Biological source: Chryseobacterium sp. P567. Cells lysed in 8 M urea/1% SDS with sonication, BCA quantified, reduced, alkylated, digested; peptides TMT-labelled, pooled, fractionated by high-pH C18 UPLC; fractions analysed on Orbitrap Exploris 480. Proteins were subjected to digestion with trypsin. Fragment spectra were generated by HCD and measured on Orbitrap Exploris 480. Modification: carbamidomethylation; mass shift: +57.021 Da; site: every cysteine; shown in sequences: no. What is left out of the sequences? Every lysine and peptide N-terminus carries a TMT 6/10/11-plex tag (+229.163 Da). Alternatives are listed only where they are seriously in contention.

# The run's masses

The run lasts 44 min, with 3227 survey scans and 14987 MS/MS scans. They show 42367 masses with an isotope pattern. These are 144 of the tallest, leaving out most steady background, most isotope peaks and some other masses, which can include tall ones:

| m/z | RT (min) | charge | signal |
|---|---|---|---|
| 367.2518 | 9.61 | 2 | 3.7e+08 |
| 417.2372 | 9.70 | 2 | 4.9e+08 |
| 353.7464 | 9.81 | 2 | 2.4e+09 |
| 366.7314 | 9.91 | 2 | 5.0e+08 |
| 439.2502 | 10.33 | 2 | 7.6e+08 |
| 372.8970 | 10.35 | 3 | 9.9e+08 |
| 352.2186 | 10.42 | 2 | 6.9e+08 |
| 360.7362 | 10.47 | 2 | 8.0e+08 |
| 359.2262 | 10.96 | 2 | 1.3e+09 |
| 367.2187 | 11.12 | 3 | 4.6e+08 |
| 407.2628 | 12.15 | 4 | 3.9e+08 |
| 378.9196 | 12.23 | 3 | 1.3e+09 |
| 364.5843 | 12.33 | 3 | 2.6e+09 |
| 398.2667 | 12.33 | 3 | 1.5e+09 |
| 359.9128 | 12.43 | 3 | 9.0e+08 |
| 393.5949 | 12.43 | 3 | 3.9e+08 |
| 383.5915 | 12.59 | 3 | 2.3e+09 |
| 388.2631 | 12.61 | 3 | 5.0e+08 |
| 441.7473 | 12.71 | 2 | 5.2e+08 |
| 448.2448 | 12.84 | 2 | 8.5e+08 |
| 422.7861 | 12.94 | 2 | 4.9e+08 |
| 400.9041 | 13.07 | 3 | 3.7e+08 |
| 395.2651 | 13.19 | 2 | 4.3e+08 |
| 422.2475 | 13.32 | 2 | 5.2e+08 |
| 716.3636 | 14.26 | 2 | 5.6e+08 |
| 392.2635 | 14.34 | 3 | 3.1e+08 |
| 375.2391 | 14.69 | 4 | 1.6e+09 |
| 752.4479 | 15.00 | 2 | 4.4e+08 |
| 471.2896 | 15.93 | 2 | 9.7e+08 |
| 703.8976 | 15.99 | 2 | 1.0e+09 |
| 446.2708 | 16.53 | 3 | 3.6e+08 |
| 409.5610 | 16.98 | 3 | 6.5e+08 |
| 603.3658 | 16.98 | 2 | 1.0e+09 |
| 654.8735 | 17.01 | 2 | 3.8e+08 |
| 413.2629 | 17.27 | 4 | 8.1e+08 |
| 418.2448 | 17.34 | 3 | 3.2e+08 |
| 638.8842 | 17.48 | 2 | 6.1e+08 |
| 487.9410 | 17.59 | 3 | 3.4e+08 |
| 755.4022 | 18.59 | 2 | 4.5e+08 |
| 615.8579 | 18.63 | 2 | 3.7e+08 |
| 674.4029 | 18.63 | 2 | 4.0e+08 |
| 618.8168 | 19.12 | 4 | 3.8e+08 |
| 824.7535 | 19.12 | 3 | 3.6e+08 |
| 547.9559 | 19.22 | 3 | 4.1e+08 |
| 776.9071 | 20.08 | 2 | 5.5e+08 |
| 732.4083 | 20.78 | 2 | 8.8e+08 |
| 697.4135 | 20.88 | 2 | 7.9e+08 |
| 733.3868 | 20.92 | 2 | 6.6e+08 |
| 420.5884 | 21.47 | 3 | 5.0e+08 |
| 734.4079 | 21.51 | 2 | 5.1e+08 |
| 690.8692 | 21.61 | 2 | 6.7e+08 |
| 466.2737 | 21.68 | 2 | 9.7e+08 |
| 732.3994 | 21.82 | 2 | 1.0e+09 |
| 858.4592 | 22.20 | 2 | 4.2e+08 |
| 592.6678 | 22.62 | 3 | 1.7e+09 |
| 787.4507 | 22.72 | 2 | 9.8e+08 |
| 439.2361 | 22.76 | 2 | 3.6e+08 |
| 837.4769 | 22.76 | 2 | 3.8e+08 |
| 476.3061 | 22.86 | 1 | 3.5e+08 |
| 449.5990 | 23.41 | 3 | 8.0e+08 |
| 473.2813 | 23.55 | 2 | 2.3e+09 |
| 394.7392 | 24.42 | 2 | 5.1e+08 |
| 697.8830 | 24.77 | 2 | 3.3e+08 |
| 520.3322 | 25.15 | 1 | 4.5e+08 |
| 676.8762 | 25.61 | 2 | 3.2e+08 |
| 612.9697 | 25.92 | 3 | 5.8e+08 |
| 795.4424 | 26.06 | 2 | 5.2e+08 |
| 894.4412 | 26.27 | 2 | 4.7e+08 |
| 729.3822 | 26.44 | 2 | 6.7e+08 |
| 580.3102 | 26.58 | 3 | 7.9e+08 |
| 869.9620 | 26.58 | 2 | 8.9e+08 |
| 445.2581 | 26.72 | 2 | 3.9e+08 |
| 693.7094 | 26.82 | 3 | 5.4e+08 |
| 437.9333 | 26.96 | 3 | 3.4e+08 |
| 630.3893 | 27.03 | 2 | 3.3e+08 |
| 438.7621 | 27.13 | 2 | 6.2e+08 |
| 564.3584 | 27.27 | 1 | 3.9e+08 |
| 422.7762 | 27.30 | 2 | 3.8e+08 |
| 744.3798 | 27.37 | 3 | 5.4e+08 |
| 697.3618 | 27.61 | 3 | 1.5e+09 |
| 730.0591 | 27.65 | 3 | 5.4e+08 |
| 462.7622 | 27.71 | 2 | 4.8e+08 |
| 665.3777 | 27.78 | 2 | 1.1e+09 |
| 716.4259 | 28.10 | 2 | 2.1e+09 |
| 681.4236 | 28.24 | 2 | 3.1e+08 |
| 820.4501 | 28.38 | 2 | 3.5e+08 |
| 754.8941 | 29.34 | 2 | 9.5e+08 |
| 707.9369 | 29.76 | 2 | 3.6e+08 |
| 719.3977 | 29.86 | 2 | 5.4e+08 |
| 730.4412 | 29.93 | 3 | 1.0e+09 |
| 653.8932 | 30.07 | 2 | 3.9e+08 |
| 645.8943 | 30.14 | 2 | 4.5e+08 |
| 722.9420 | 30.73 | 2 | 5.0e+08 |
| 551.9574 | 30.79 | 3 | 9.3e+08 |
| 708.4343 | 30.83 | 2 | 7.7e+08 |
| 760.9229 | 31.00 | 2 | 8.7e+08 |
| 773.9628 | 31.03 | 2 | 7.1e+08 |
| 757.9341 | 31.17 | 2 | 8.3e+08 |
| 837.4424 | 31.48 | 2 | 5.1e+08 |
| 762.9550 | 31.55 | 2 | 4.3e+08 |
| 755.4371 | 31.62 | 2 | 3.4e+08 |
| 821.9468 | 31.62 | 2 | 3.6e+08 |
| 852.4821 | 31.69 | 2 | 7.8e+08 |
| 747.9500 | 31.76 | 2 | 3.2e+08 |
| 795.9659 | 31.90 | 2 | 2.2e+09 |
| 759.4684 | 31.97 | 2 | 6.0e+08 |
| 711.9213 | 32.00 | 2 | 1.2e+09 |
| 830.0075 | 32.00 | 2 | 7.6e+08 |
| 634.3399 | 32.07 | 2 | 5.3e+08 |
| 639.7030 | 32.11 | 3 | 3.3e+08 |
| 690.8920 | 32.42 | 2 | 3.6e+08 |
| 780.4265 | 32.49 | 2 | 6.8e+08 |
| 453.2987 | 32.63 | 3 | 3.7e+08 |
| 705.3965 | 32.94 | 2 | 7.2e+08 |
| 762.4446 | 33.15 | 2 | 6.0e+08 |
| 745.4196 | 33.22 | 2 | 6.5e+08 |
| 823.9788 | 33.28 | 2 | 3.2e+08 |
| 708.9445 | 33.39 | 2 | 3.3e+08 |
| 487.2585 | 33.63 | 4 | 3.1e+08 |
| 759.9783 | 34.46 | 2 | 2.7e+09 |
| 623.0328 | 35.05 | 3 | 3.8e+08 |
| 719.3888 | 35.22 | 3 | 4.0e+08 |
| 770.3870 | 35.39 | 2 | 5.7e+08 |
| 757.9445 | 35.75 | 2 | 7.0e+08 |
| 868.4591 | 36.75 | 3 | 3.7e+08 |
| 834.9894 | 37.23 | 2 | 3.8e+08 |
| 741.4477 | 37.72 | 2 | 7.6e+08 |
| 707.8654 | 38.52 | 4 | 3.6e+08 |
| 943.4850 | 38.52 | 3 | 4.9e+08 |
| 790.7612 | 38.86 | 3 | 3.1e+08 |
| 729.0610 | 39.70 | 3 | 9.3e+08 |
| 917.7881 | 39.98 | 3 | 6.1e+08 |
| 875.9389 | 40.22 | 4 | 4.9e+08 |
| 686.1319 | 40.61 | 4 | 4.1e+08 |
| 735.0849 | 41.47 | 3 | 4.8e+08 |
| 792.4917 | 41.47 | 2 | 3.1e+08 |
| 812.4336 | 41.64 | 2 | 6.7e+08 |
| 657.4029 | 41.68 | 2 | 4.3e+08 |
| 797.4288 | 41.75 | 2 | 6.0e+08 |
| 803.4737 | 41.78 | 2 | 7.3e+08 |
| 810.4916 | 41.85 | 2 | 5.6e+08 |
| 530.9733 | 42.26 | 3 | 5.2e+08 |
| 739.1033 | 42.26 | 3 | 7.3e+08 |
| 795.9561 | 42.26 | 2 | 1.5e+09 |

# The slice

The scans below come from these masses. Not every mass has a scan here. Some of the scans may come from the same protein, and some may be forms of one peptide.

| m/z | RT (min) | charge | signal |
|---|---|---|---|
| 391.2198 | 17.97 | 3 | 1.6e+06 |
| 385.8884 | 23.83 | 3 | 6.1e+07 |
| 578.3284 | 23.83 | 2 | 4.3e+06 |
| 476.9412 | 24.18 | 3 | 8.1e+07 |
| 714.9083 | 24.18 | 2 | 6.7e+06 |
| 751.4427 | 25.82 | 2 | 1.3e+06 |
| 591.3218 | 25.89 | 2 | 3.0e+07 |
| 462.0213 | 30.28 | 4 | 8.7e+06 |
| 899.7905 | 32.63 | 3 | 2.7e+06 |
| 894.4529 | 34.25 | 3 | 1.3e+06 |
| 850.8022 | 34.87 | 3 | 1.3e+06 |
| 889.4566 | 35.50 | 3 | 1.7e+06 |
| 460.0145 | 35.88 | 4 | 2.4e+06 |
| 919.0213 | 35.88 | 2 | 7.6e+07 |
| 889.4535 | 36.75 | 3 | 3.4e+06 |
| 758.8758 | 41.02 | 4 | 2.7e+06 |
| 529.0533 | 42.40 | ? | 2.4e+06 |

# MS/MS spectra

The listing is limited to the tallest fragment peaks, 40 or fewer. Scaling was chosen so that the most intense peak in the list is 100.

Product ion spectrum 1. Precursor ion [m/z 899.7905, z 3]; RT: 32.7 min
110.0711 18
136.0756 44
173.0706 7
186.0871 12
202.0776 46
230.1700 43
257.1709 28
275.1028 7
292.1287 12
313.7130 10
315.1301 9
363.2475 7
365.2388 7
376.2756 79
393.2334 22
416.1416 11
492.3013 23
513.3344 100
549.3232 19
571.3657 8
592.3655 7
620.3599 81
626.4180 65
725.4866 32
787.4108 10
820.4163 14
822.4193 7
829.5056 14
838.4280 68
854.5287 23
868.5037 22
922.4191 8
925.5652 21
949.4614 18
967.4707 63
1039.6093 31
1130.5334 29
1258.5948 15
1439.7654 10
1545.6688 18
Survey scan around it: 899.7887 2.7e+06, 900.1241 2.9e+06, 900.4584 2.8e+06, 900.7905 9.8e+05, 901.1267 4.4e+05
What each peak is: 110.0711 Imm-H, 136.0756 Imm-Y, 186.0871 int(QG), 230.1700 whole tag, 257.1709 y2^2, 292.1287 int(YQ), 313.7130 y3^2, 315.1301 int(NAE), 363.2475 y4^2, 365.2388 a1, 376.2756 y1, 393.2334 b1, 416.1416 int(QGDD), 492.3013 b2, 513.3344 y2, 549.3232 b3, 592.3655 a4, 620.3599 b4, 626.4180 y3, 725.4866 y4, 820.4163 b5-18, 838.4280 b5, 854.5287 y5, 925.5652 y6, 949.4614 b6-18, 967.4707 b6, 1039.6093 y7, 1130.5334 b7, 1258.5948 b8, 1439.7654 y11, 1545.6688 b11
Candidate: YVGAW(diox)EYQGDDINAEVLHK
Reliability: very likely

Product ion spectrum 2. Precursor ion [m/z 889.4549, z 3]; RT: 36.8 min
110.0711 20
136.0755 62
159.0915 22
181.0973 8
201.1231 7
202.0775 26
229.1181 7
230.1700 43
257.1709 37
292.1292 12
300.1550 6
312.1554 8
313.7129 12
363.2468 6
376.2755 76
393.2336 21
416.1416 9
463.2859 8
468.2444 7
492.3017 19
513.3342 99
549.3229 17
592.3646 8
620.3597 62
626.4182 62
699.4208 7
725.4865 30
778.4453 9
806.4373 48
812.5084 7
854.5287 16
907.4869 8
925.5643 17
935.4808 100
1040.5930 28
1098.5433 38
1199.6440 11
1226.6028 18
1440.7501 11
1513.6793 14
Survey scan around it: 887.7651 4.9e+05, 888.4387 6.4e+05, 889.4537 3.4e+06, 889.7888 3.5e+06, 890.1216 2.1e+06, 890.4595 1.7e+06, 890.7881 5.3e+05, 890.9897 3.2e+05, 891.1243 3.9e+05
Compared with scan 1, this peptide measures about 31.01 Da lighter. The peaks in common include scan 1's y2, y2^2, y3, y3^2, y4, y4^2, y5 and y6.
What each peak is: 110.0711 Imm-H, 136.0755 Imm-Y, 159.0915 Imm-W, 201.1231 int(DI-28), 229.1181 int(DI), 230.1700 whole tag, 257.1709 y2^2, 292.1292 int(YQ), 300.1550 int(IN(deam)A), 313.7129 y3^2, 363.2468 y4^2, 376.2755 y1, 393.2336 b1, 416.1416 int(QGDD), 463.2859 y6^2, 492.3017 b2, 513.3342 y2, 549.3229 b3, 592.3646 a4, 620.3597 b4, 626.4182 y3, 725.4865 y4, 778.4453 a5, 806.4373 b5, 854.5287 y5, 907.4869 a6, 925.5643 y6, 935.4808 b6, 1040.5930 y7, 1098.5433 b7, 1226.6028 b8, 1440.7501 y11, 1513.6793 b11
Candidate: YVGAWEYQGDDIN(deam)AEVLHK
Reliability: near certain

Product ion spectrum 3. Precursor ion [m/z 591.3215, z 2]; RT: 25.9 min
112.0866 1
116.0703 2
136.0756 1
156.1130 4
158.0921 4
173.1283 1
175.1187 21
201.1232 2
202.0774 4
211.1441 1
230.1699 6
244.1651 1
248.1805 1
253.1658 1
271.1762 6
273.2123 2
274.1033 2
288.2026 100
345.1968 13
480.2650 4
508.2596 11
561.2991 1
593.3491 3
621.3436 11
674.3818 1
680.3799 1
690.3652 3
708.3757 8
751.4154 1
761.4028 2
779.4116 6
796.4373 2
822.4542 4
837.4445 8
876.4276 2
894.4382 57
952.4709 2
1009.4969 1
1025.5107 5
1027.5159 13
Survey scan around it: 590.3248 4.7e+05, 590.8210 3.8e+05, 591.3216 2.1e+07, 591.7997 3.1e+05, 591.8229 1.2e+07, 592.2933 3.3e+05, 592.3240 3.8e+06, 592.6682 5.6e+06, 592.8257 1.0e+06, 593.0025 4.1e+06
What each peak is: 112.0866 Imm-R-17, 136.0756 Imm-Y, 158.0921 y1-17, 173.1283 int(LS-28), 175.1187 y1, 201.1232 int(LS), 230.1699 whole tag, 271.1762 y2-17, 274.1033 int(SAD), 288.2026 y2, 345.1968 b1, 480.2650 a2, 508.2596 b2, 561.2991 y5, 593.3491 a3, 621.3436 b3, 674.3818 y6, 680.3799 a4, 690.3652 b4-18, 708.3757 b4, 751.4154 a5, 761.4028 b5-18, 779.4116 b5, 837.4445 y7, 876.4276 b6-18, 894.4382 b6
Candidate: DYLSADIR
Reliability: near certain

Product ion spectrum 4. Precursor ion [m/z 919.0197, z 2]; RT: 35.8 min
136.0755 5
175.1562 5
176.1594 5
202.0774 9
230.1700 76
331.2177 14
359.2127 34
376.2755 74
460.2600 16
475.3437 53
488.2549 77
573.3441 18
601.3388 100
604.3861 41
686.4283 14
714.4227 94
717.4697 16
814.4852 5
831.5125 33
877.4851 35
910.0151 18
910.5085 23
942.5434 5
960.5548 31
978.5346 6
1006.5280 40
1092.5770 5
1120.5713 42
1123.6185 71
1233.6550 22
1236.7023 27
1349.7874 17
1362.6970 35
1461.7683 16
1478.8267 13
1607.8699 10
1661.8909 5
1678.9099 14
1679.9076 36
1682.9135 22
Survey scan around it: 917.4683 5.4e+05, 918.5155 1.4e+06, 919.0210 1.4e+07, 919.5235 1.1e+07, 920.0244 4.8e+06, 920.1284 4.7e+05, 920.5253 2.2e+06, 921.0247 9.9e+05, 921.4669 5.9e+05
What each peak is: 136.0755 Imm-Y, 230.1700 whole tag, 331.2177 a1, 359.2127 b1, 376.2755 y1, 460.2600 a2, 475.3437 y2, 488.2549 b2, 573.3441 a3, 601.3388 b3, 604.3861 y3, 686.4283 a4, 714.4227 b4, 717.4697 y4, 814.4852 y5-17, 831.5125 y5, 877.4851 b5, 910.0151 precursor-18^2, 910.5085 precursor-17^2, 942.5434 y6-18, 960.5548 y6, 978.5346 a6, 1006.5280 b6, 1092.5770 a7, 1120.5713 b7, 1123.6185 y7, 1233.6550 b8, 1236.7023 y8, 1349.7874 y9, 1362.6970 b9, 1461.7683 b10, 1478.8267 y10
Candidate: EELIYENIEVK
Reliability: near certain

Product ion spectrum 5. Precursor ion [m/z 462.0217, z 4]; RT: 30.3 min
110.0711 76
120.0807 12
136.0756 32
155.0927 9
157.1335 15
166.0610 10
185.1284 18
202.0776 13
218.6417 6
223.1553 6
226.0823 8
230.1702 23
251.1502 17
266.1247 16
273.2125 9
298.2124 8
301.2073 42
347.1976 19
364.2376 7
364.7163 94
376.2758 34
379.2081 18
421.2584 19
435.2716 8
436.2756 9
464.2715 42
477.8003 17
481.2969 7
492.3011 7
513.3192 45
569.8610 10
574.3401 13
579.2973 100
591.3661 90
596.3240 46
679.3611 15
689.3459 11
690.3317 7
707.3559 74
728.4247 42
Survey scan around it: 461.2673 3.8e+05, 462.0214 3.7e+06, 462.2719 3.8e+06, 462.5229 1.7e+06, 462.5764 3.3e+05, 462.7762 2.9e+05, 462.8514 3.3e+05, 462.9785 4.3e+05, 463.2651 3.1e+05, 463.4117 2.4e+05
What each peak is: 110.0711 Imm-H, 136.0756 Imm-Y, 157.1335 int(LA-28), 185.1284 int(LA), 223.1553 y2-18^2, 230.1702 whole tag, 251.1502 int(IH), 266.1247 int(HQ), 273.2125 a1, 298.2124 int(LAL), 301.2073 b1, 364.7163 y4^2, 376.2758 y1, 379.2081 int(IHQ), 421.2584 y5^2, 435.2716 int(ALIH), 436.2756 a2, 464.2715 b2, 477.8003 y6^2, 513.3192 y7^2, 569.8610 y8^2, 574.3401 y3-17, 579.2973 b3, 591.3661 y3, 679.3611 a4, 689.3459 b4-18, 690.3317 b4-17, 707.3559 b4, 728.4247 y4
Candidate: AYDQLALIHQSK
Reliability: near certain

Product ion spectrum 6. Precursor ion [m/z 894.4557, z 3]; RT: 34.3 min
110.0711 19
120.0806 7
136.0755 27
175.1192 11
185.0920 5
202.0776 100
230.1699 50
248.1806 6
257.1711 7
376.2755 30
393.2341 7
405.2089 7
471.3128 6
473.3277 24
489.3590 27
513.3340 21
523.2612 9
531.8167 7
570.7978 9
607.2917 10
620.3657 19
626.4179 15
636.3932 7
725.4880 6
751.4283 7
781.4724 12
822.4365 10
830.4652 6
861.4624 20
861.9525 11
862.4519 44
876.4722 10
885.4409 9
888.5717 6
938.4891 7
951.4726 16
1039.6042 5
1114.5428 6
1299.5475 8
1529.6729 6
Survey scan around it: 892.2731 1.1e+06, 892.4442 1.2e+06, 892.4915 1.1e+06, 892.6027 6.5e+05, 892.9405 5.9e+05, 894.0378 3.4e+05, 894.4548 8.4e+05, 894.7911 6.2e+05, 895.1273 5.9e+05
Relative to scan 2, this peptide measures about 15.00 Da heavier. Recurring here: that scan's b1, b4, y1, y2, y2^2, y3 and y4.
What each peak is: 110.0711 Imm-H, 136.0755 Imm-Y, 230.1699 whole tag, 257.1711 y2^2, 376.2755 y1, 393.2341 b1, 513.3340 y2, 620.3657 b4, 626.4179 y3, 725.4880 y4, 822.4365 b5, 951.4726 b6, 1039.6042 y7, 1114.5428 b7, 1529.6729 b11
Candidate: YVGAW(ox)EYQGDDINAEVLHK
Reliability: very likely

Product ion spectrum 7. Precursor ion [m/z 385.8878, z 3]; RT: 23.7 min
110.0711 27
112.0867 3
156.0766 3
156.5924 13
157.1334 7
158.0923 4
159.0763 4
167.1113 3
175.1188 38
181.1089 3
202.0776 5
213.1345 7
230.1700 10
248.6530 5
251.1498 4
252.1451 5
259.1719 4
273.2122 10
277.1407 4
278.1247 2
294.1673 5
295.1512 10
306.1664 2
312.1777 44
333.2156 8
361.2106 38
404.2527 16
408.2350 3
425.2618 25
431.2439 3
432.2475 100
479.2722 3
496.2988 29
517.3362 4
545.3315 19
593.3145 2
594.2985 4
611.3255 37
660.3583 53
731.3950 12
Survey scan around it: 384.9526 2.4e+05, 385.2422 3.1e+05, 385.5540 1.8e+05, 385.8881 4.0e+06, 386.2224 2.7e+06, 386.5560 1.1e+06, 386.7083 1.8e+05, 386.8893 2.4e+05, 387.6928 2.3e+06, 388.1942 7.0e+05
What each peak is: 110.0711 Imm-H, 112.0867 Imm-R-17, 156.5924 y2^2, 158.0923 y1-17, 175.1188 y1, 213.1345 y3^2, 230.1700 whole tag, 248.6530 y4^2, 251.1498 int(LH), 294.1673 y2-18, 295.1512 y2-17, 306.1664 y5^2, 312.1777 y2, 333.2156 a1, 361.2106 b1, 404.2527 a2, 408.2350 y3-17, 425.2618 y3, 432.2475 b2, 479.2722 y4-17, 496.2988 y4, 517.3362 a3, 545.3315 b3, 593.3145 y5-18, 594.2985 y5-17, 611.3255 y5, 660.3583 b4, 731.3950 b5
Candidate: MAIDALHR
Reliability: near certain

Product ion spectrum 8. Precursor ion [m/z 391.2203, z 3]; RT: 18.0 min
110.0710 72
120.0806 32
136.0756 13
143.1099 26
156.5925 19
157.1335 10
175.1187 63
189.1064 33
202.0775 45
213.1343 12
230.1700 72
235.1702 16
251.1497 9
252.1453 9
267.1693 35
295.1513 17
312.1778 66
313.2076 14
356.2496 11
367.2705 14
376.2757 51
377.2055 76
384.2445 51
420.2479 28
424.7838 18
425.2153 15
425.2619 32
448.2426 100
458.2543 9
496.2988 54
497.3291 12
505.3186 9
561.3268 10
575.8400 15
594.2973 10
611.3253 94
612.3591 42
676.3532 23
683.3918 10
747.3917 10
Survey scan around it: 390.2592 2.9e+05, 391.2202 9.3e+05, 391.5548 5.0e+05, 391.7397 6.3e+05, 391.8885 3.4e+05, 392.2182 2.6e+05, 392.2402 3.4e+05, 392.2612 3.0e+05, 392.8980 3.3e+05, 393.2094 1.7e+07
Against scan 7, this peptide measures about 16.00 Da heavier. Recurring here: that scan's y1, y2, y2^2, y3, y3^2, y4 and y5. Shifted by that mass: scan 7's b1 to 377.2055, b2 to 448.2426, b3 to 561.3268, b4 to 676.3532, b5 to 747.3917.
What each peak is: 110.0710 Imm-H, 156.5925 y2^2, 175.1187 y1, 213.1343 y3^2, 230.1700 whole tag, 251.1497 int(LH), 295.1513 y2-17, 312.1778 y2, 377.2055 b1, 384.2445 b2-64, 420.2479 a2, 425.2619 y3, 448.2426 b2, 496.2988 y4, 497.3291 b3-64, 561.3268 b3, 594.2973 y5-17, 611.3253 y5, 612.3591 b4-64, 676.3532 b4, 683.3918 b5-64, 747.3917 b5
Candidate: M(ox)AIDALHR
Reliability: near certain

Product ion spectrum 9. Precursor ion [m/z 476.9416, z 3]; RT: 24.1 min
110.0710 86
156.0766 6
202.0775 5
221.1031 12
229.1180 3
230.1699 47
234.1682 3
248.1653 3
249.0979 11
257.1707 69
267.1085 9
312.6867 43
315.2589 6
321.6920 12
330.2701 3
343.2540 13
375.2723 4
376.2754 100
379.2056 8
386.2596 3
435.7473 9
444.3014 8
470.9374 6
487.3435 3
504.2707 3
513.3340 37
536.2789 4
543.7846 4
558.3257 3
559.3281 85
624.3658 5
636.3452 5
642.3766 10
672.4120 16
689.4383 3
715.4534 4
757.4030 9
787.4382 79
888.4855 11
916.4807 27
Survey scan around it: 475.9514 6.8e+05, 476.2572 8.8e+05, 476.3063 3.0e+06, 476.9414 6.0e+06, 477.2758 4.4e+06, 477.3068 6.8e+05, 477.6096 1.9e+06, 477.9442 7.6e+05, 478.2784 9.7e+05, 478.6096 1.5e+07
What each peak is: 110.0710 Imm-H, 229.1180 int(DL), 230.1699 whole tag, 249.0979 int(EH-18), 257.1707 y2^2, 267.1085 int(EH), 312.6867 y3-18^2, 315.2589 a1, 321.6920 y3^2, 343.2540 b1, 376.2754 y1, 379.2056 y4^2, 435.7473 y5^2, 444.3014 b2, 470.9374 precursor-18^3, 513.3340 y2, 543.7846 y7^2, 559.3281 b3, 624.3658 y3-18, 642.3766 y3, 672.4120 b4, 757.4030 y4, 787.4382 b5, 888.4855 a6, 916.4807 b6
Candidate: LTDLDEHK
Reliability: near certain

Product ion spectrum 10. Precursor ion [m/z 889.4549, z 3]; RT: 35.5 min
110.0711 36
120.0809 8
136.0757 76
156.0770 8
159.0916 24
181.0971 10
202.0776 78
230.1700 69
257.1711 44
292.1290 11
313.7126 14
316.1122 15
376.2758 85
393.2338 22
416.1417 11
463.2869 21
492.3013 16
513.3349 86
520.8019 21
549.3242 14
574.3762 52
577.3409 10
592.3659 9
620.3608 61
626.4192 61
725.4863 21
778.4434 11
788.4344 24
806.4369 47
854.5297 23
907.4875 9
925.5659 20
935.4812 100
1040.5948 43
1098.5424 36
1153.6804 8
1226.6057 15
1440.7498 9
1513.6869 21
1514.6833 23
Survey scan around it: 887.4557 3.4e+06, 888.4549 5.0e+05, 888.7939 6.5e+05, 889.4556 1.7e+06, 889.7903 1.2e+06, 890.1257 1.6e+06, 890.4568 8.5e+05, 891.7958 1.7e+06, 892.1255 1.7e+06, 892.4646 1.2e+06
The same precursor as scan 2. Recurring here: scan 2's y3, y3^2, y4, y5, y6, y6^2, y7 and y11.
What each peak is: 110.0711 Imm-H, 136.0757 Imm-Y, 159.0916 Imm-W, 230.1700 whole tag, 257.1711 y2^2, 292.1290 int(YQ), 313.7126 y3^2, 316.1122 int(N(deam)AE), 376.2758 y1, 393.2338 b1, 416.1417 int(QGDD), 463.2869 y6^2, 492.3013 b2, 513.3349 y2, 520.8019 y7^2, 549.3242 b3, 577.3409 y8^2, 592.3659 a4, 620.3608 b4, 626.4192 y3, 725.4863 y4, 778.4434 a5, 788.4344 b5-18, 806.4369 b5, 854.5297 y5, 907.4875 a6, 925.5659 y6, 935.4812 b6, 1040.5948 y7, 1098.5424 b7, 1153.6804 y8, 1226.6057 b8, 1440.7498 y11, 1513.6869 b11, 1514.6833 b11 13C
Candidate: YVGAWEYQGDDIN(deam)AEVLHK
Reliability: near certain

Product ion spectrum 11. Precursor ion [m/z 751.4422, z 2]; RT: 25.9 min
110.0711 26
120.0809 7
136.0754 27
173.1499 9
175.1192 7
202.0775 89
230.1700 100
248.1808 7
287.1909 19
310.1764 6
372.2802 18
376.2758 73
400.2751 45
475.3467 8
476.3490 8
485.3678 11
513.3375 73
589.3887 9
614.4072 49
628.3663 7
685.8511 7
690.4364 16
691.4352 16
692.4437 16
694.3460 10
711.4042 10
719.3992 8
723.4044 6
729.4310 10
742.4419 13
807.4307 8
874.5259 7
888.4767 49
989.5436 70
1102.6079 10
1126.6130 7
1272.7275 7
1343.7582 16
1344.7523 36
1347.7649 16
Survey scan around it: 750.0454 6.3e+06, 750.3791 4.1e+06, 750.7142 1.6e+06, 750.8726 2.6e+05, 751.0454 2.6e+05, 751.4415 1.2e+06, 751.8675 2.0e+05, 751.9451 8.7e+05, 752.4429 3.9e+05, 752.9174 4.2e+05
What each peak is: 110.0711 Imm-H, 136.0754 Imm-Y, 230.1700 whole tag, 287.1909 b1, 372.2802 a2, 376.2758 y1, 400.2751 b2, 485.3678 a3, 513.3375 y2, 614.4072 b4, 628.3663 y3, 742.4419 precursor-18^2, 874.5259 b6, 888.4767 y5, 989.5436 b7, 1102.6079 y7, 1126.6130 b8
Candidate: GLITPYDHK
Reliability: near certain

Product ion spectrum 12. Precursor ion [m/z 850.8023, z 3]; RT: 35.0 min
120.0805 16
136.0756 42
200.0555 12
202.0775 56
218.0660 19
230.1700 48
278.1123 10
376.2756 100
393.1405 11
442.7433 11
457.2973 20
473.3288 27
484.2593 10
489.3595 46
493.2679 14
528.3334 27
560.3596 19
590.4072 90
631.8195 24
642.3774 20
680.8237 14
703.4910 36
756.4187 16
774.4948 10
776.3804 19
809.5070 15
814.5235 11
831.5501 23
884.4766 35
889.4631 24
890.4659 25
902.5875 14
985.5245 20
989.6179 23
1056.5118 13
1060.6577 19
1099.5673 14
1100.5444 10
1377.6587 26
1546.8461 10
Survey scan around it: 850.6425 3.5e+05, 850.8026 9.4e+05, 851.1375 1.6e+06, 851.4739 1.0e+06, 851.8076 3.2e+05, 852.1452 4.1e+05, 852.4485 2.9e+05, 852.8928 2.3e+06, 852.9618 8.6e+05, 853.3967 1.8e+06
What each peak is: 136.0756 Imm-Y, 230.1700 whole tag, 278.1123 int(NY), 376.2756 y1, 393.1405 int(NYD), 457.2973 b2, 489.3595 y2, 528.3334 b3, 590.4072 y3, 642.3774 b4, 703.4910 y4, 756.4187 b5, 814.5235 y5-17, 831.5501 y5, 884.4766 b6, 902.5875 y6, 985.5245 b7, 989.6179 y7, 1060.6577 y8, 1099.5673 b8, 1377.6587 b10
Candidate: NLANNQTNYDIASAQITLK
Reliability: near certain

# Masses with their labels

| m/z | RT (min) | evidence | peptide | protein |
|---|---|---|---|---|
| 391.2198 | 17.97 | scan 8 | M(ox)AIDALHR | succinate dehydrogenase (A0A411DI48) |
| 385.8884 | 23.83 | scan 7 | MAIDALHR | succinate dehydrogenase (A0A411DI48) |
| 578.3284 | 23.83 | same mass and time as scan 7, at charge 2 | MAIDALHR | succinate dehydrogenase (A0A411DI48) |
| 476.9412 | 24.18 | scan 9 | LTDLDEHK | TolC family protein (A0A411DII2) |
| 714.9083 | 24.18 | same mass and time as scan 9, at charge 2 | LTDLDEHK | TolC family protein (A0A411DII2) |
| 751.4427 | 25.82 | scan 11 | GLITPYDHK | TolC family protein (A0A411DII2) |
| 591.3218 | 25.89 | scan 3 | DYLSADIR | succinate dehydrogenase (A0A411DI48) |
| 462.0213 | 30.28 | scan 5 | AYDQLALIHQSK | TolC family protein (A0A411DII2) |
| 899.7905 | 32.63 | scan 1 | YVGAW(diox)EYQGDDINAEVLHK | succinate dehydrogenase (A0A411DI48) |
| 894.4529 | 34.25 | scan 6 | YVGAW(ox)EYQGDDINAEVLHK | succinate dehydrogenase (A0A411DI48) |
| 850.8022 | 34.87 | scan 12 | NLANNQTNYDIASAQITLK | TolC family protein (A0A411DII2) |
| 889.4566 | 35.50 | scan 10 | YVGAWEYQGDDIN(deam)AEVLHK | succinate dehydrogenase (A0A411DI48) |
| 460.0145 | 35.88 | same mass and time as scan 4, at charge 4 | EELIYENIEVK | succinate dehydrogenase (A0A411DI48) |
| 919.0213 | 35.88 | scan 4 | EELIYENIEVK | succinate dehydrogenase (A0A411DI48) |
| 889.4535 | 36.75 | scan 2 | YVGAWEYQGDDIN(deam)AEVLHK | succinate dehydrogenase (A0A411DI48) |
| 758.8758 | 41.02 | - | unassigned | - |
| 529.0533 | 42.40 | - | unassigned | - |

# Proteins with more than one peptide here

- Scans 1, 2, 3, 4, 6, 7, 8 and 10: 4 peptides of succinate dehydrogenase (EU348_02085, A0A411DI48, Chryseobacterium indologenes). These scans cover residues 489-496, 601-608 and 636-665 of its 670 residues.
- Scans 5, 9, 11 and 12: 4 peptides of TolC family protein (EU348_02915, A0A411DII2, Chryseobacterium indologenes). These scans cover residues 50-57, 158-169, 193-201 and 382-400 of its 472 residues.